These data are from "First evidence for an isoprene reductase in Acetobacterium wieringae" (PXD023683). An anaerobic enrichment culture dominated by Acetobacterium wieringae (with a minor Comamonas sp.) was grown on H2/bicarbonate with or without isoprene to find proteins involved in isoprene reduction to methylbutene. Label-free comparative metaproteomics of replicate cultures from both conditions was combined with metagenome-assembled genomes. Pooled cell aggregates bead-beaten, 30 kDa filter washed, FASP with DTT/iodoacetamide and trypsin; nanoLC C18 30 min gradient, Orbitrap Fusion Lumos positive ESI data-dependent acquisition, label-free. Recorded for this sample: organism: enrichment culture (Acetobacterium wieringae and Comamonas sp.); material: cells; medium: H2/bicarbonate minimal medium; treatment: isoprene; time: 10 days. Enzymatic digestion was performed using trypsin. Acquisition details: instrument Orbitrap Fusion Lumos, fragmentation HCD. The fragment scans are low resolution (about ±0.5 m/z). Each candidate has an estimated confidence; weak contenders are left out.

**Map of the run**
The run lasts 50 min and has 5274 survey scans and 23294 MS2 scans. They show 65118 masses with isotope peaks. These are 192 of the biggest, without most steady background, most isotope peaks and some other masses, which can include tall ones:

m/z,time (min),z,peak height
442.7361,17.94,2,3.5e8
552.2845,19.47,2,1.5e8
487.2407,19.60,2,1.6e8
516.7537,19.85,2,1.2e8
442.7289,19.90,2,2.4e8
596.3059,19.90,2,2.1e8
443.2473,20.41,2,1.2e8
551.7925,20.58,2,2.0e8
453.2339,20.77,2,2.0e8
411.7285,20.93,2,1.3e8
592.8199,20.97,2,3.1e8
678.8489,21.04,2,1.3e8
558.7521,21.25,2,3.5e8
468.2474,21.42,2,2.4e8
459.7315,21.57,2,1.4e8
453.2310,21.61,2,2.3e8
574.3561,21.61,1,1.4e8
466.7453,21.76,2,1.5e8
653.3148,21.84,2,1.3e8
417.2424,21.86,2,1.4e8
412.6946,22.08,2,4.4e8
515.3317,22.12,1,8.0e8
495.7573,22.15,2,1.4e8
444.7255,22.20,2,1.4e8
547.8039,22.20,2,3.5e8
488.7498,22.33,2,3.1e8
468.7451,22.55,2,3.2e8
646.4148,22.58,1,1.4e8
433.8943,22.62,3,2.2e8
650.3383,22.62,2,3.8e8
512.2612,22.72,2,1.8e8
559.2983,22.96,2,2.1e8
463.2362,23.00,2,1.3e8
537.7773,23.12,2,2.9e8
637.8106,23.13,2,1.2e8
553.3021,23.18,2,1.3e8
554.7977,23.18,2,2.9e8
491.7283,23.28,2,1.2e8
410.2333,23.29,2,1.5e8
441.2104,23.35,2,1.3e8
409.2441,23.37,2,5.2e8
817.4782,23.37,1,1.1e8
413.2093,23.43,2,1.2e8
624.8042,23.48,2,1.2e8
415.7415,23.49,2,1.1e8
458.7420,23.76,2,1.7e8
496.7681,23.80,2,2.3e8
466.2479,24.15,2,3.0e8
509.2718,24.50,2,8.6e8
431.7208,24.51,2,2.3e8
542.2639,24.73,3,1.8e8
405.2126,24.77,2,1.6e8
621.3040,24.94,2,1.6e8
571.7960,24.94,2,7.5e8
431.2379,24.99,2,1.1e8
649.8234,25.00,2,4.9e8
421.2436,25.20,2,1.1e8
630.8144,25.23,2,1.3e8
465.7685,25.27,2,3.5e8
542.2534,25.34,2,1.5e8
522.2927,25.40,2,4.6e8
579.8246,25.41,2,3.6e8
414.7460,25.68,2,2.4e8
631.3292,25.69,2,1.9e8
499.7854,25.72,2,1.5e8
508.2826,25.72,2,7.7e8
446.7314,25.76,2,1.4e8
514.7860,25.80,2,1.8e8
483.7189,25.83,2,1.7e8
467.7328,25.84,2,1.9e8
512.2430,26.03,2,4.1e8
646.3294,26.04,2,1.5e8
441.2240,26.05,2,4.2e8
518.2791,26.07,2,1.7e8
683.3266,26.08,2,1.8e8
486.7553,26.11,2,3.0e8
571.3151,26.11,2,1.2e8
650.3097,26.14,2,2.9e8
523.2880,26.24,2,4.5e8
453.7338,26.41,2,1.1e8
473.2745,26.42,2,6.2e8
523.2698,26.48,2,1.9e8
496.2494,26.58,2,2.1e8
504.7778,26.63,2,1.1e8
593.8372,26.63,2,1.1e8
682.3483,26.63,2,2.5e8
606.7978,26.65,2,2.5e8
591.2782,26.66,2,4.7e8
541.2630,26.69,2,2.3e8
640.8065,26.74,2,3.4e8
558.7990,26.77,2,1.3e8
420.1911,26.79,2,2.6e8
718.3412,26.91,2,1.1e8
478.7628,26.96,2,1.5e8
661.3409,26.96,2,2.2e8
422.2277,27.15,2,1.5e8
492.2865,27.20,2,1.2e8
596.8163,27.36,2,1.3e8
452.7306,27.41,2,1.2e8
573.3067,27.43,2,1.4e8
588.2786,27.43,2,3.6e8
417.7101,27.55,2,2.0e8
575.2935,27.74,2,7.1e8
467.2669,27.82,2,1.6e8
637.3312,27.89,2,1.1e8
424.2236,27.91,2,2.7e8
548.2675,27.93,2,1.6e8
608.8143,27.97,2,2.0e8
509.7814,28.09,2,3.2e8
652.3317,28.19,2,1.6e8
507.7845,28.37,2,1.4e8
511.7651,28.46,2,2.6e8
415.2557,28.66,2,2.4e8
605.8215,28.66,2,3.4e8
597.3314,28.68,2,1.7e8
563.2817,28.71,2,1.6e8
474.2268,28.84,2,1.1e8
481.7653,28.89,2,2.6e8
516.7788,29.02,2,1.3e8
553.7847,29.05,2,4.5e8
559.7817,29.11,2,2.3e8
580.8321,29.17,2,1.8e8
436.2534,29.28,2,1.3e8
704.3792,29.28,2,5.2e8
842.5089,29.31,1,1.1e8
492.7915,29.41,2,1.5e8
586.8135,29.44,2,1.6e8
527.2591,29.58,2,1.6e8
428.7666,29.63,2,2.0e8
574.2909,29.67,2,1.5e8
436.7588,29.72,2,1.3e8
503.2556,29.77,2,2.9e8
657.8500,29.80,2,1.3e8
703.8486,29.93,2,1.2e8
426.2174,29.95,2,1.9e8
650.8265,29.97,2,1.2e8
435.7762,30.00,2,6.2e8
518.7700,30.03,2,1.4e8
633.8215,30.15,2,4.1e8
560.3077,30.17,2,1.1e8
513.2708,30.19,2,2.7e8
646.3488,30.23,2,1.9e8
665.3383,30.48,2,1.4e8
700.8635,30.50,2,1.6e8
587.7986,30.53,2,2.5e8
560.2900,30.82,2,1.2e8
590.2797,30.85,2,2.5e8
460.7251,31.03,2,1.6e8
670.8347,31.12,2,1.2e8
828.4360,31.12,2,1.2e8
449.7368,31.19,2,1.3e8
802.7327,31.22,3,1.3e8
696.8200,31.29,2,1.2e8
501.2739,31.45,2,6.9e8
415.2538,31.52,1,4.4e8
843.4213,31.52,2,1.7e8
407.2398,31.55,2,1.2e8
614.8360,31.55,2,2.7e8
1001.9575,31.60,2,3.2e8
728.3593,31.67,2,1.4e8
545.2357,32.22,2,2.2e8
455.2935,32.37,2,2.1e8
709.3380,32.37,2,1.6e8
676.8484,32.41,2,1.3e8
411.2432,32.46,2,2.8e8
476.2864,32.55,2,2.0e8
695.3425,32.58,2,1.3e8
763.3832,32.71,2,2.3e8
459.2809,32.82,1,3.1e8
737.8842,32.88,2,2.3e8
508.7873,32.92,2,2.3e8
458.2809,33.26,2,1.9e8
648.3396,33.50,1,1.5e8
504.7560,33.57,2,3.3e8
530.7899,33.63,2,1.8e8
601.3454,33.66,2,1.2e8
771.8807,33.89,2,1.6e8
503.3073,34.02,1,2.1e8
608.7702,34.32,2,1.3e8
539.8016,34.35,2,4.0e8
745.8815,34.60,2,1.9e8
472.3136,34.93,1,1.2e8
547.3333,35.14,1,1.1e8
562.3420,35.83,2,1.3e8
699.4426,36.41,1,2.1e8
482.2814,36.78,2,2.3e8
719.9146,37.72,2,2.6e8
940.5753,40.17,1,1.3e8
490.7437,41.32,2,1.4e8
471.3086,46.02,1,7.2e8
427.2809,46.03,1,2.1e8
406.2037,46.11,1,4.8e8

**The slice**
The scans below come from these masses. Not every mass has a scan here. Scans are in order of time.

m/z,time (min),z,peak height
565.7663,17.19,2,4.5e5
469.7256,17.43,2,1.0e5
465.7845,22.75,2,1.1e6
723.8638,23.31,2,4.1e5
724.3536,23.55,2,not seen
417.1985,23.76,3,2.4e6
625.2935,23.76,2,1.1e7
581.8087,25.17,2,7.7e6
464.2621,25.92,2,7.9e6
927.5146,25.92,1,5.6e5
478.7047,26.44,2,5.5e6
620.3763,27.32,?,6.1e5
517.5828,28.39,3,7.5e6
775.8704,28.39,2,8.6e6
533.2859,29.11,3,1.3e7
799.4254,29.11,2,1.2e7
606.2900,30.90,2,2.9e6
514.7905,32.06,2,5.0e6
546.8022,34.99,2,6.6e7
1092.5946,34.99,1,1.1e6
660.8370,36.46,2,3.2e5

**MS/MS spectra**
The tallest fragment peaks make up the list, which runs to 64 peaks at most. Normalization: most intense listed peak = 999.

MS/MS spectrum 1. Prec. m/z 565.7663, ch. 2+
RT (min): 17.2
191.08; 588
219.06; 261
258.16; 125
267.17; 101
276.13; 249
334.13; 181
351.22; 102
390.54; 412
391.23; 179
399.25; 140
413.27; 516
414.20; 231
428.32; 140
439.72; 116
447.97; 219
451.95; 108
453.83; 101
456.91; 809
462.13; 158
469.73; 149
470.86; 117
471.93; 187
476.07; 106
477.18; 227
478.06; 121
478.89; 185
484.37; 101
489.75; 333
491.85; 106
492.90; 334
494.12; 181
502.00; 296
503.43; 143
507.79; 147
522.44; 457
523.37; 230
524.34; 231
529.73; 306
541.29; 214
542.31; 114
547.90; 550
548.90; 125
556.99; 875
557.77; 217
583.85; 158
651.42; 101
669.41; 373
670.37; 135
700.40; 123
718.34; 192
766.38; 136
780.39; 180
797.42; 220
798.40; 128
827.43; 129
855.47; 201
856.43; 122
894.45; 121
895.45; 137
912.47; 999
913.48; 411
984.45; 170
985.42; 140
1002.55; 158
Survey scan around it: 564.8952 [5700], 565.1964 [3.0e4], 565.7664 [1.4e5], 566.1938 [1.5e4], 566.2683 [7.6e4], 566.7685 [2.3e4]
ID: SMDQKQHEK
How sure: confident, 99%
Other contenders: -
Identified fragments: 276.13 y2, 413.27 y3, 541.29 y4, 669.41 y5, 797.42 y6, 399.25 y6(2+), 912.47 y7, 456.91 y7(2+), 522.44 y8(2+), 219.06 b2, 334.13 b3, 462.13 b4, 718.34 b6, 855.47 b7, 984.45 b8, 492.90 b8(2+), 258.16 y2-18, 780.39 y6-17, 894.45 y7-18, 895.45 y7-17, 700.40 b6-18, 191.08 a2, 827.43 a7, 556.99 p-18(2+), 670.37 y5 13C, 798.40 y6 13C, 856.43 b7 13C, 913.48 y7 13C

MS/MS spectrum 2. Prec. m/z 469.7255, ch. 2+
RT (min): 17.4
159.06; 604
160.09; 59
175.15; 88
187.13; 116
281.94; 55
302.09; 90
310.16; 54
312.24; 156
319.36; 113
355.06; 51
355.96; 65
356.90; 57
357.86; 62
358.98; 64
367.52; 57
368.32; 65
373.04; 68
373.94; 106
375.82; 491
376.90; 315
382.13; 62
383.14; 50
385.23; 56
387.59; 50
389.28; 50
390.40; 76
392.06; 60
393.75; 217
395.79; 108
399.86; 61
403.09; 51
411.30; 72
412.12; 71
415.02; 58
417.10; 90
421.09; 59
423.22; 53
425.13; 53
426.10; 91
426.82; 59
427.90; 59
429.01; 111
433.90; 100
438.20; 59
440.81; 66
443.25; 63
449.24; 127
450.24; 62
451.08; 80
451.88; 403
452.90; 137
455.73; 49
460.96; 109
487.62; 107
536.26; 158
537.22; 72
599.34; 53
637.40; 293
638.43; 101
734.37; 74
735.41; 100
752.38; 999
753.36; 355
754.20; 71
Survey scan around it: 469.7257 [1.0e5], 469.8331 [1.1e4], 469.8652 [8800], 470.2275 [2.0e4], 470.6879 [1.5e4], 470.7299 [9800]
ID: SVDTSHHR
How sure: confident, 99%
Other contenders: -
Identified fragments: 175.15 y1, 312.24 y2, 449.24 y3, 536.26 y4, 637.40 y5, 319.36 y5(2+), 752.38 y6, 187.13 b2, 302.09 b3, 734.37 y6-18, 385.23 b4-18, 159.06 a2, 599.34 a6, 460.96 p-18(2+), 537.22 y4 13C, 638.43 y5 13C, 753.36 y6 13C

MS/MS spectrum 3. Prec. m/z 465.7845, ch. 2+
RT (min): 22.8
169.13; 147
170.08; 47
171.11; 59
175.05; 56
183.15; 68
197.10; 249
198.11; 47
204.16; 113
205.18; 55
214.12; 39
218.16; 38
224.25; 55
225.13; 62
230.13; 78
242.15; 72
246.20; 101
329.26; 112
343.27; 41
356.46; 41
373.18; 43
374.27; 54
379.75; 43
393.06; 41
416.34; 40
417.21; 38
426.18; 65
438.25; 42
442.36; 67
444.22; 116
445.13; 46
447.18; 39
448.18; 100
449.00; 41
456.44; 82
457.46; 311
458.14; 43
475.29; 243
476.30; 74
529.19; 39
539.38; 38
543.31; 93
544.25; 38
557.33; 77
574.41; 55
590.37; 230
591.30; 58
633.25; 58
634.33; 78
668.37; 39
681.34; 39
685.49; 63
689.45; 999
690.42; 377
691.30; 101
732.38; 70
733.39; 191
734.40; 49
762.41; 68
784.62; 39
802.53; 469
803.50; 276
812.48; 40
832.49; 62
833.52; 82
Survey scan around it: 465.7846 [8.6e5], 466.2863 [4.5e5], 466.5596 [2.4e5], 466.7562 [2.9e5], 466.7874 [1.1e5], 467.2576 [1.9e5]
ID: KIVDTQVK
How sure: confident, 99%
Other contenders: -
Identified fragments: 246.20 y2, 374.27 y3, 475.29 y4, 590.37 y5, 689.45 y6, 802.53 y7, 242.15 b2, 456.44 b4, 557.33 b5, 685.49 b6, 224.25 b2-18, 225.13 b2-17, 438.25 b4-18, 539.38 b5-18, 668.37 b6-17, 214.12 a2, 476.30 y4 13C, 591.30 y5 13C, 690.42 y6 13C, 803.50 y7 13C

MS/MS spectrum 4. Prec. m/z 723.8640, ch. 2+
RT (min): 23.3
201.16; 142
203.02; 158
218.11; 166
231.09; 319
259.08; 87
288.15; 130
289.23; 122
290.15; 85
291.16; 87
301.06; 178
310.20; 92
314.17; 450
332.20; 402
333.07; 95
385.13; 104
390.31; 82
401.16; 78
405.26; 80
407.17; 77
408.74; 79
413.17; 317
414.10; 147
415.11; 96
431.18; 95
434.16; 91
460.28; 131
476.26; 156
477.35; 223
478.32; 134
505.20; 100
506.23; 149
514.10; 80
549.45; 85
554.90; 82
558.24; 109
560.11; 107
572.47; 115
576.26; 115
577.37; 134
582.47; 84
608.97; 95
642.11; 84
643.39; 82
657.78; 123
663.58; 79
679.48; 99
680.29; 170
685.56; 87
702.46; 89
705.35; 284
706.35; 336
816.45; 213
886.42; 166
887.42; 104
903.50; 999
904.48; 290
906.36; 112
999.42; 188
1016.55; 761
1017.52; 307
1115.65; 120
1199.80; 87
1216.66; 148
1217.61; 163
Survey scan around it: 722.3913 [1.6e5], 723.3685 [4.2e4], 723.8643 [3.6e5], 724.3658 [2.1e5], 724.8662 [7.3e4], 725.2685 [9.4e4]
ID: TETVISNNQQNAK
How sure: confident, 99%
Other contenders: -
Identified fragments: 218.11 y2, 460.28 y4, 702.46 y6, 816.45 y7, 408.74 y7(2+), 903.50 y8, 1016.55 y9, 1115.65 y10, 1216.66 y11, 608.97 y11(2+), 231.09 b2, 431.18 b4, 201.16 y2-17, 886.42 y8-17, 413.17 b4-18, 314.17 b3-18 or y3-18, 332.20 y3 or b3, 887.42 y8-17 13C, 904.48 y8 13C, 1017.52 y9 13C

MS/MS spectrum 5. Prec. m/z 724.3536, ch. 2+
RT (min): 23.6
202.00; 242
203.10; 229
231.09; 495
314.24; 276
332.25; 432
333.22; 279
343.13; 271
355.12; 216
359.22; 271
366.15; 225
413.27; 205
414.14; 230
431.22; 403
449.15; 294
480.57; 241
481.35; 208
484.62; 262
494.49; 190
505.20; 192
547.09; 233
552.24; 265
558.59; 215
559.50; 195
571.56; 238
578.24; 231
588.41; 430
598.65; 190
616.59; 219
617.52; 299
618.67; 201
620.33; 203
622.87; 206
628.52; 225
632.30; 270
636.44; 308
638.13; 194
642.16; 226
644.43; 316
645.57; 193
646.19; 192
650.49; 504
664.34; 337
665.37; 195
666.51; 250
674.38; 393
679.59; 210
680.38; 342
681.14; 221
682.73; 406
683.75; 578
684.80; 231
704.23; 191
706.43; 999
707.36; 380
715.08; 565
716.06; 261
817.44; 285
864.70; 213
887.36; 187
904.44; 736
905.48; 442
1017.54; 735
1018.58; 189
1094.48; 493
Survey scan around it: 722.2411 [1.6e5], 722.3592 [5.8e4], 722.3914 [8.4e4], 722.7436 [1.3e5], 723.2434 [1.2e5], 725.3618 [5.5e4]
ID: TETVISNN(+0.98)QQNAK
How sure: leaning, 70%
Other contenders: TETVISN(+0.98)NQQNAK (doubtful, 10%); TETVISNNQQN(+0.98)AK (doubtful, 10%)
Identified fragments, assuming the first: 332.25 y3, 588.41 y5, 817.44 y7, 904.44 y8, 1017.54 y9, 231.09 b2, 431.22 b4, 413.27 b4-18, 314.24 y3-18 or b3-18, 715.08 p-18(2+), 905.48 y8 13C, 1018.58 y9 13C

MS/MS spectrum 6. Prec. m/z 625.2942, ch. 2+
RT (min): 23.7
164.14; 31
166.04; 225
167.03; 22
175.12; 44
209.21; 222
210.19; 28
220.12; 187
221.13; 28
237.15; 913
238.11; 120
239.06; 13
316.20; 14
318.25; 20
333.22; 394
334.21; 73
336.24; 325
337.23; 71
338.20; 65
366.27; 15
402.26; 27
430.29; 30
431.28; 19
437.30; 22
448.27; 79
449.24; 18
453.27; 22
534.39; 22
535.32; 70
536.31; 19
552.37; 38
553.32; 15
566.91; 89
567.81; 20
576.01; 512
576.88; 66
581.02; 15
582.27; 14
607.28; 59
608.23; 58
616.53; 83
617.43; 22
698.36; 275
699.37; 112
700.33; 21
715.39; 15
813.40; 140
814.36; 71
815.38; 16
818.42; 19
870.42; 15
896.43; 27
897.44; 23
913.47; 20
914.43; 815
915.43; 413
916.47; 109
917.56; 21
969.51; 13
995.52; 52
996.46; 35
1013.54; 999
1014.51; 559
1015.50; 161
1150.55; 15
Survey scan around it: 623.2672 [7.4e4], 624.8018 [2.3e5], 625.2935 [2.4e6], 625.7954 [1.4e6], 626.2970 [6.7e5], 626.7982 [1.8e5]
ID: VHVTDYSN(+0.98)ASR
How sure: confident, 98%
Other contenders: -
Identified fragments: 175.12 y1, 333.22 y3, 448.27 y4, 535.32 y5, 698.36 y6, 813.40 y7, 914.43 y8, 1013.54 y9, 576.01 y10(2+), 237.15 b2, 336.24 b3, 437.30 b4, 552.37 b5, 715.39 b6, 430.29 y4-18, 896.43 y8-18, 995.52 y9-18, 566.91 y10-18(2+), 220.12 b2-17, 318.25 b3-18, 534.39 b5-18, 209.21 a2, 616.53 p-18(2+), 449.24 y4 13C, 536.31 y5 13C, 553.32 b5 13C, 699.37 y6 13C, 814.36 y7 13C, 915.43 y8 13C, 1014.51 y9 13C

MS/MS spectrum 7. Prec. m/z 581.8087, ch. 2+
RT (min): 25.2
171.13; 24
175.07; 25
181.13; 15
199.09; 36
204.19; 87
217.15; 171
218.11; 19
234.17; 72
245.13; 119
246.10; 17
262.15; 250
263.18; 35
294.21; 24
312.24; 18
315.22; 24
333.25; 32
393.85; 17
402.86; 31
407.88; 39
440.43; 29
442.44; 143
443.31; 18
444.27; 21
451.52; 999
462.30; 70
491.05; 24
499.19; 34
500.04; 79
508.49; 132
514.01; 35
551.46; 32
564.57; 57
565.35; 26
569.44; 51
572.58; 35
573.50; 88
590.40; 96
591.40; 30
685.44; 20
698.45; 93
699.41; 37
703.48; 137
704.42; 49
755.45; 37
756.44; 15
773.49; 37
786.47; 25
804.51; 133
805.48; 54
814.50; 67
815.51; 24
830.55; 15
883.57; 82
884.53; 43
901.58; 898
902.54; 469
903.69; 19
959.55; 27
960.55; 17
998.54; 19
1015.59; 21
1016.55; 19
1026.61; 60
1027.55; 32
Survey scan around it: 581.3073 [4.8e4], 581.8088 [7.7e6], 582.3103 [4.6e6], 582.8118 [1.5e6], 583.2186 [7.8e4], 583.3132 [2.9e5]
ID: FNPTLKEEGK
How sure: confident, 99%
Other contenders: -
Identified fragments: 204.19 y2, 333.25 y3, 462.30 y4, 590.40 y5, 703.48 y6, 804.51 y7, 402.86 y7(2+), 901.58 y8, 451.52 y8(2+), 1015.59 y9, 508.49 y9(2+), 262.15 b2, 830.55 b7, 959.55 b8, 315.22 y3-18, 444.27 y4-18, 685.44 y6-18, 786.47 y7-18, 883.57 y8-18, 245.13 b2-17, 234.17 a2, 442.44 y8-18(2+) or b4-18, 591.40 y5 13C, 704.42 y6 13C, 805.48 y7 13C, 902.54 y8 13C, 960.55 b8 13C

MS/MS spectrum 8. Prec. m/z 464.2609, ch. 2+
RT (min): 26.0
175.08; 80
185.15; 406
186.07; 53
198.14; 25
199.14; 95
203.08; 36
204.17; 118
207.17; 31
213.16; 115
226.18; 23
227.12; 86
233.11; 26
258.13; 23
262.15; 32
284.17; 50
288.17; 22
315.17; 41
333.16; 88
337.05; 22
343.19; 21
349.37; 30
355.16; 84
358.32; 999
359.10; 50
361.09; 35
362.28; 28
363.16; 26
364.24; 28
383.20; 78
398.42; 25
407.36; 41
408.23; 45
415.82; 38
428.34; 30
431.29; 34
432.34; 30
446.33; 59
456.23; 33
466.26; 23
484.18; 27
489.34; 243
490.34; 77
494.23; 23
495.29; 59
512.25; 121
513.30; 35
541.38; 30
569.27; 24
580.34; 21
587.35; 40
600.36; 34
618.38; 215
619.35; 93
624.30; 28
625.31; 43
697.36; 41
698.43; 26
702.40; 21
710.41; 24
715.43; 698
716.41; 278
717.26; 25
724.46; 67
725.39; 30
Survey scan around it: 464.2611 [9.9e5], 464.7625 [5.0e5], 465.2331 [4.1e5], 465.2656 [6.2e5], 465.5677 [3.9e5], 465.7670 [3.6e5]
ID: LVPEGVEGK
How sure: confident, 99%
Other contenders: -
Identified fragments: 204.17 y2, 333.16 y3, 489.34 y5, 618.38 y6, 715.43 y7, 358.32 y7(2+), 213.16 b2, 724.46 b7, 600.36 y6-18, 697.36 y7-18, 185.15 a2, 490.34 y5 13C, 619.35 y6 13C, 716.41 y7 13C, 725.39 b7 13C

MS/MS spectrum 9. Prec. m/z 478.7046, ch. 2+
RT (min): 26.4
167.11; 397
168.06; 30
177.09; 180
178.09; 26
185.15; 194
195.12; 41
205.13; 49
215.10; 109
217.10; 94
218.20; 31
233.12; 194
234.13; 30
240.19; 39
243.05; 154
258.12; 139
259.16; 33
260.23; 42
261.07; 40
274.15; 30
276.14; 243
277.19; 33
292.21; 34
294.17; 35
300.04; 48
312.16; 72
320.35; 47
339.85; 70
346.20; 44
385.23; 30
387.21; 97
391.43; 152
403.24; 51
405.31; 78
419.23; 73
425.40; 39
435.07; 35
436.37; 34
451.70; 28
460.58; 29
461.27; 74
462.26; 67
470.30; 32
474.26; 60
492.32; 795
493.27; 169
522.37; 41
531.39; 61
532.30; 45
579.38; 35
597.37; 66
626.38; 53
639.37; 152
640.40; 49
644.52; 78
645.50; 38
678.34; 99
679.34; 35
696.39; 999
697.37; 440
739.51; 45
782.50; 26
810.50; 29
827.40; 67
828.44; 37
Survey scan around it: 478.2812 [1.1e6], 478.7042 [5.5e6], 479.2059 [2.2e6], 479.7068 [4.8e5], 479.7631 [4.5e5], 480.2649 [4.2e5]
ID: EMGFSEEK
How sure: confident, 99%
Other contenders: -
Identified fragments: 276.14 y2, 405.31 y3, 492.32 y4, 639.37 y5, 696.39 y6, 827.40 y7, 258.12 y2-18, 387.21 y3-18, 474.26 y4-18, 678.34 y6-18, 243.05 b2-18, 233.12 a2, 493.27 y4 13C, 640.40 y5 13C, 697.37 y6 13C, 828.44 y7 13C

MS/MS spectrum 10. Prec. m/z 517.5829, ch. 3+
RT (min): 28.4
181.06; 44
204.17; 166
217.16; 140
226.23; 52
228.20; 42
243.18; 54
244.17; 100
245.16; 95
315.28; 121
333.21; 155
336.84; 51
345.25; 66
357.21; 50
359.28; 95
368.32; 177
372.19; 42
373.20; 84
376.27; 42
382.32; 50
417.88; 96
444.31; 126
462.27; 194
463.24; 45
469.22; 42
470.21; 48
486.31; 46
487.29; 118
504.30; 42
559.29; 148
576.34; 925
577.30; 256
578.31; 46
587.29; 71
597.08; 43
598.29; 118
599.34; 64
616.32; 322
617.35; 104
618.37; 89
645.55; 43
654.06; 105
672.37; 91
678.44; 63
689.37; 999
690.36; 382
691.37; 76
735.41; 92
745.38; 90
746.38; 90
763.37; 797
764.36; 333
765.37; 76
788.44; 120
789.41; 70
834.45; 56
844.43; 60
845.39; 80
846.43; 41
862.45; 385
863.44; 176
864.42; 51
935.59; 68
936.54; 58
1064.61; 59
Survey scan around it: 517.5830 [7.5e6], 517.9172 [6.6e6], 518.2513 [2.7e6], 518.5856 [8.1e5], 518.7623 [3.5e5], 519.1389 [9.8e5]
ID: DENKEFVLNEEGK
How sure: confident, 99%
Other contenders: -
Identified fragments: 204.17 y2, 333.21 y3, 462.27 y4, 576.34 y5, 689.37 y6, 345.25 y6(2+), 788.44 y7, 935.59 y8, 1064.61 y9, 597.08 y10(2+), 654.06 y11(2+), 359.28 b3, 487.29 b4, 244.17 b4(2+), 616.32 b5, 763.37 b6, 382.32 b6(2+), 862.45 b7, 315.28 y3-18, 444.31 y4-18, 559.29 y5-17, 672.37 y6-17, 469.22 b4-18, 470.21 b4-17, 598.29 b5-18, 745.38 b6-18, 746.38 b6-17, 373.20 b6-18(2+), 844.43 b7-18, 845.39 b7-17, 217.16 a2, 463.24 y4 13C, 577.30 y5 13C, 617.35 b5 13C, 690.36 y6 13C, 764.36 b6 13C, 789.41 y7 13C, 846.43 b7-17 13C, 863.44 b7 13C

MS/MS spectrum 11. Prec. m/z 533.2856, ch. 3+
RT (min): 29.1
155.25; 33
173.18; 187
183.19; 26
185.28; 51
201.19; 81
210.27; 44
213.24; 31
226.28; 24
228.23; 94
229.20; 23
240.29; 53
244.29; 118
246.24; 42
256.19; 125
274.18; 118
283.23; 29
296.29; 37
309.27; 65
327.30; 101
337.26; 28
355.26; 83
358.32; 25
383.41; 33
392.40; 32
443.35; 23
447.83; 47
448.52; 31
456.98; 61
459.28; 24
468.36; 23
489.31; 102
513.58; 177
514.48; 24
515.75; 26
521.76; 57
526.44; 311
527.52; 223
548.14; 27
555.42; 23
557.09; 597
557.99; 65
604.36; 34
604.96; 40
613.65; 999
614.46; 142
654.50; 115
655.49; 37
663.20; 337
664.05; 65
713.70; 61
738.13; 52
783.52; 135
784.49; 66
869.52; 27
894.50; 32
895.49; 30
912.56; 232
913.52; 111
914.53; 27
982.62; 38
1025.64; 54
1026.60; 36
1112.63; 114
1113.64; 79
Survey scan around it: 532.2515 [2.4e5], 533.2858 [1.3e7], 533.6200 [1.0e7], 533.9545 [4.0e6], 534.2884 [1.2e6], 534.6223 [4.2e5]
ID: DGTVLSIEEKPANPK
How sure: confident, 99%
Other contenders: -
Identified fragments: 244.29 y2, 358.32 y3, 526.44 y5, 654.50 y6, 783.52 y7, 392.40 y7(2+), 912.56 y8, 456.98 y8(2+), 1025.64 y9, 513.58 y9(2+), 1112.63 y10, 557.09 y10(2+), 613.65 y11(2+), 663.20 y12(2+), 713.70 y13(2+), 173.18 b2, 274.18 b3, 226.28 y2-18, 894.50 y8-18, 256.19 b3-18, 355.26 b4-18, 468.36 b5-18, 555.42 b6-18, 246.24 a3, 489.31 y14-18(3+) or y14-17(3+), 655.49 y6 13C, 784.49 y7 13C, 913.52 y8 13C, 1026.60 y9 13C, 1113.64 y10 13C

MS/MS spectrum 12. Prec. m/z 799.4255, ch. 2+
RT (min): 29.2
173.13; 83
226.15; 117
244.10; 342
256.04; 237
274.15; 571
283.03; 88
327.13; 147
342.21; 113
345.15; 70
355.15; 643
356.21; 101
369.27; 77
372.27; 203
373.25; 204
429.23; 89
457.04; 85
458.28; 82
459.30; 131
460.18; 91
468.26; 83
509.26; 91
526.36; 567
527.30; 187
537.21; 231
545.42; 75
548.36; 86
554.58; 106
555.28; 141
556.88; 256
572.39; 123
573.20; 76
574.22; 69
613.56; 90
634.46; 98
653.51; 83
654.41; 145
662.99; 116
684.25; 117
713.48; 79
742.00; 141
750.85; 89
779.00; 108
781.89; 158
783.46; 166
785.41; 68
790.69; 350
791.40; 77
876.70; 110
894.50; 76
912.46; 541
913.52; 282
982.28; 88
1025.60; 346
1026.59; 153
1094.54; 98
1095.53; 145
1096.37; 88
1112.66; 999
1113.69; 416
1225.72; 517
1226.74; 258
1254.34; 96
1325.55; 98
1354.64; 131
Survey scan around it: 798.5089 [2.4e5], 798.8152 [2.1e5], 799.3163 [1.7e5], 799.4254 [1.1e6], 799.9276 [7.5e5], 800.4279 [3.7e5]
The same neutral mass as scan 11, in a different charge state and at about the same time. The peaks in common include scan 11's y8, y8(2+), y9, y10, y10(2+), y11(2+), y12(2+) and y13(2+).
ID: DGTVLSIEEKPANPK
How sure: confident, 99%
Other contenders: -
Identified fragments: 244.10 y2, 429.23 y4, 526.36 y5, 654.41 y6, 783.46 y7, 912.46 y8, 457.04 y8(2+), 1025.60 y9, 1112.66 y10, 556.88 y10(2+), 1225.72 y11, 613.56 y11(2+), 662.99 y12(2+), 713.48 y13(2+), 742.00 y14(2+), 173.13 b2, 274.15 b3, 373.25 b4, 1354.64 b13, 226.15 y2-18, 509.26 y5-17, 894.50 y8-18, 256.04 b3-18, 355.15 b4-18, 468.26 b5-18, 555.28 b6-18, 345.15 a4, 545.42 a6, 790.69 p-18(2+), 791.40 p-17(2+), 356.21 b4-18 13C, 527.30 y5 13C, 913.52 y8 13C, 1026.59 y9 13C, 1113.69 y10 13C, 1226.74 y11 13C

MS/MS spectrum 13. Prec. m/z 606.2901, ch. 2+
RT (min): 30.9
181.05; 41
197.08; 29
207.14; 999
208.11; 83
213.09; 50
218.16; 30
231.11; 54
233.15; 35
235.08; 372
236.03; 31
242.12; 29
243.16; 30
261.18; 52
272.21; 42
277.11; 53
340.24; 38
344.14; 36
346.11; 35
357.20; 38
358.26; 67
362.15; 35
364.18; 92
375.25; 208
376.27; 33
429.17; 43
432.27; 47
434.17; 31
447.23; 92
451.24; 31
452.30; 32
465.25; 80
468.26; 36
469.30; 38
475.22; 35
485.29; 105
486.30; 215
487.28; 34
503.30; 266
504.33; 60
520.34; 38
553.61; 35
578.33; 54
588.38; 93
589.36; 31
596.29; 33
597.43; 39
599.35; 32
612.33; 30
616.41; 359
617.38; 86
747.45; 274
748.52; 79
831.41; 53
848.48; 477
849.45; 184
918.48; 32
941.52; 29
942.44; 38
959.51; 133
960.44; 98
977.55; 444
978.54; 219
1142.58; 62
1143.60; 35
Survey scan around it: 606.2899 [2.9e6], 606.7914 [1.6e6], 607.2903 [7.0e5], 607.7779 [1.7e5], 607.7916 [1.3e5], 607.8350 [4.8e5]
ID: SFETMIQNNK
How sure: confident, 99%
Other contenders: -
Identified fragments: 261.18 y2, 375.25 y3, 503.30 y4, 616.41 y5, 747.45 y6, 848.48 y7, 977.55 y8, 235.08 b2, 364.18 b3, 465.25 b4, 596.29 b5, 243.16 y2-18, 357.20 y3-18, 358.26 y3-17, 485.29 y4-18, 486.30 y4-17, 599.35 y5-17, 831.41 y7-17, 959.51 y8-18, 346.11 b3-18, 447.23 b4-18, 578.33 b5-18, 207.14 a2, 597.43 p-18(2+), 376.27 y3 13C, 487.28 y4-17 13C, 504.33 y4 13C, 617.38 y5 13C, 748.52 y6 13C, 849.45 y7 13C, 960.44 y8-18 13C, 978.54 y8 13C

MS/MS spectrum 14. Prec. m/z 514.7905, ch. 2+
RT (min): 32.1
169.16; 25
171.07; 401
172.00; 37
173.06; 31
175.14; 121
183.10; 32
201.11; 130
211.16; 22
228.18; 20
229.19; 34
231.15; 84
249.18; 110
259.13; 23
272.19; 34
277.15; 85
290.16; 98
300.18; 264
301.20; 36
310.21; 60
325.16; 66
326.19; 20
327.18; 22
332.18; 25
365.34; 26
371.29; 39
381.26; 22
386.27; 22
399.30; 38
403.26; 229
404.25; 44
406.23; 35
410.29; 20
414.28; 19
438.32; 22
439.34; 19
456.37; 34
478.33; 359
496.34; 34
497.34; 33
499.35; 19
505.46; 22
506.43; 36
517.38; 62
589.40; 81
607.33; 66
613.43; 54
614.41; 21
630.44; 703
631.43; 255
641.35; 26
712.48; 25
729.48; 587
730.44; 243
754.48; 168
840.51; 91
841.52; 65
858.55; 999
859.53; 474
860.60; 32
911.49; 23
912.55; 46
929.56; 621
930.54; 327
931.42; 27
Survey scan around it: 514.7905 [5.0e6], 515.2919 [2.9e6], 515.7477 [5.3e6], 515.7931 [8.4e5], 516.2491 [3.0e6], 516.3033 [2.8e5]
ID: VAEVNLLDR
How sure: confident, 99%
Other contenders: -
Identified fragments: 175.14 y1, 290.16 y2, 403.26 y3, 630.44 y5, 729.48 y6, 365.34 y6(2+), 858.55 y7, 929.56 y8, 171.07 b2, 300.18 b3, 399.30 b4, 386.27 y3-17, 499.35 y4-17, 613.43 y5-17, 712.48 y6-17, 840.51 y7-18, 911.49 y8-18, 912.55 y8-17, 381.26 b4-18, 496.34 b5-17, 371.29 a4, 404.25 y3 13C, 614.41 y5-17 13C, 631.43 y5 13C, 730.44 y6 13C, 859.53 y7 13C, 930.54 y8 13C

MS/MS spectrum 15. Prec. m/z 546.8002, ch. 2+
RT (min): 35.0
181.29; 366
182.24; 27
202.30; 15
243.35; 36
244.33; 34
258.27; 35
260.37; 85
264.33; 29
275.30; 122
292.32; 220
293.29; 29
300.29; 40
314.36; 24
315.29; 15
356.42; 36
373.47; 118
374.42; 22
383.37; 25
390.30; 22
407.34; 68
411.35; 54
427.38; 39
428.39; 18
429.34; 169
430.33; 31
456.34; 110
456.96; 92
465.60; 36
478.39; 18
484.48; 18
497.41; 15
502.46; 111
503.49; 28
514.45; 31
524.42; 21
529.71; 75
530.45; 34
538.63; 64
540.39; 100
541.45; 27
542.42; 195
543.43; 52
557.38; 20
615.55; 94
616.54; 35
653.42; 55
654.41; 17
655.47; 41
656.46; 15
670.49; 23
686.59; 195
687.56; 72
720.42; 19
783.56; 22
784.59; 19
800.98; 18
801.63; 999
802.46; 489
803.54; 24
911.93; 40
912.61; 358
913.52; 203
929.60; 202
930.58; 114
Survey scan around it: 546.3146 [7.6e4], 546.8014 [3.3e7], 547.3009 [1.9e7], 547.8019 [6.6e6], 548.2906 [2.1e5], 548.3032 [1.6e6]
ID: YQDALELIK
How sure: confident, 99%
Other contenders: -
Identified fragments: 260.37 y2, 373.47 y3, 502.46 y4, 615.55 y5, 686.59 y6, 801.63 y7, 465.60 y8(2+), 292.32 b2, 407.34 b3, 478.39 b4, 720.42 b6, 243.35 y2-17, 356.42 y3-17, 484.48 y4-18, 783.56 y7-18, 912.61 y8-17, 275.30 b2-17, 390.30 b3-17, 264.33 a2, 929.60 y8 or b8-17, 374.42 y3 13C, 503.49 y4 13C, 616.54 y5 13C, 687.56 y6 13C, 802.46 y7 13C, 913.52 y8-17 13C

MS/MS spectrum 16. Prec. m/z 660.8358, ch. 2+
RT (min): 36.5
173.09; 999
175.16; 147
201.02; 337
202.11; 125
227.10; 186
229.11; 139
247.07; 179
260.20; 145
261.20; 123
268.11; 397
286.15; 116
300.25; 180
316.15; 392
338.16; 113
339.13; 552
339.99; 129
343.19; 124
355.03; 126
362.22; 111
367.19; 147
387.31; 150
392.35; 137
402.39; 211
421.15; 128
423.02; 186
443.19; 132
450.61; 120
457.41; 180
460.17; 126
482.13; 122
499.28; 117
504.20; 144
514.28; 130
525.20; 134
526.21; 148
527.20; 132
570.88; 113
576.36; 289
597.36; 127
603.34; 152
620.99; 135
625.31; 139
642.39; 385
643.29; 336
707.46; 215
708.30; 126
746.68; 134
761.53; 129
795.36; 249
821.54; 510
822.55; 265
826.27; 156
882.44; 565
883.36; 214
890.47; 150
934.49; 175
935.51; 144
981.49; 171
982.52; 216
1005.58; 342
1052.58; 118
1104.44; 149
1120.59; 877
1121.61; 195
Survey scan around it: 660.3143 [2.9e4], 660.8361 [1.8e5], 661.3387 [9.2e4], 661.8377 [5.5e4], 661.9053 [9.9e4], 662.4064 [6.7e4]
ID: SIDALNMQGLMK
How sure: confident, 99%
Other contenders: -
Identified fragments: 576.36 y5, 707.46 y6, 821.54 y7, 934.49 y8, 1005.58 y9, 1120.59 y10, 201.02 b2, 316.15 b3, 387.31 b4, 260.20 y2-18, 597.36 b6-17, 173.09 a2, 708.30 y6 13C, 822.55 y7 13C, 1121.61 y10 13C

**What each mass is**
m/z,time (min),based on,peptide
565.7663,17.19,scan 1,SMDQKQHEK
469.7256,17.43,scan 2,SVDTSHHR
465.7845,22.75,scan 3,KIVDTQVK
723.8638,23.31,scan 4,TETVISNNQQNAK
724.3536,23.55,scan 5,TETVISNN(+0.98)QQNAK (site uncertain)
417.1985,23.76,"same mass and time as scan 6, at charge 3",VHVTDYSN(+0.98)ASR
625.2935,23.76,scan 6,VHVTDYSN(+0.98)ASR
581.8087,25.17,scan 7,FNPTLKEEGK
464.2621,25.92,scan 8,LVPEGVEGK
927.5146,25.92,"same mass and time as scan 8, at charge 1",LVPEGVEGK
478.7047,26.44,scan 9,EMGFSEEK
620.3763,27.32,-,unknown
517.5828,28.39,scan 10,DENKEFVLNEEGK
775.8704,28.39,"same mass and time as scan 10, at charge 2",DENKEFVLNEEGK
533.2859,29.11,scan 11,DGTVLSIEEKPANPK
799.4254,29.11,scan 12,DGTVLSIEEKPANPK
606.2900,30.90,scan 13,SFETMIQNNK
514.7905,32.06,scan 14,VAEVNLLDR
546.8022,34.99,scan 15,YQDALELIK
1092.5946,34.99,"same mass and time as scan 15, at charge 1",YQDALELIK
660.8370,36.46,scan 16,SIDALNMQGLMK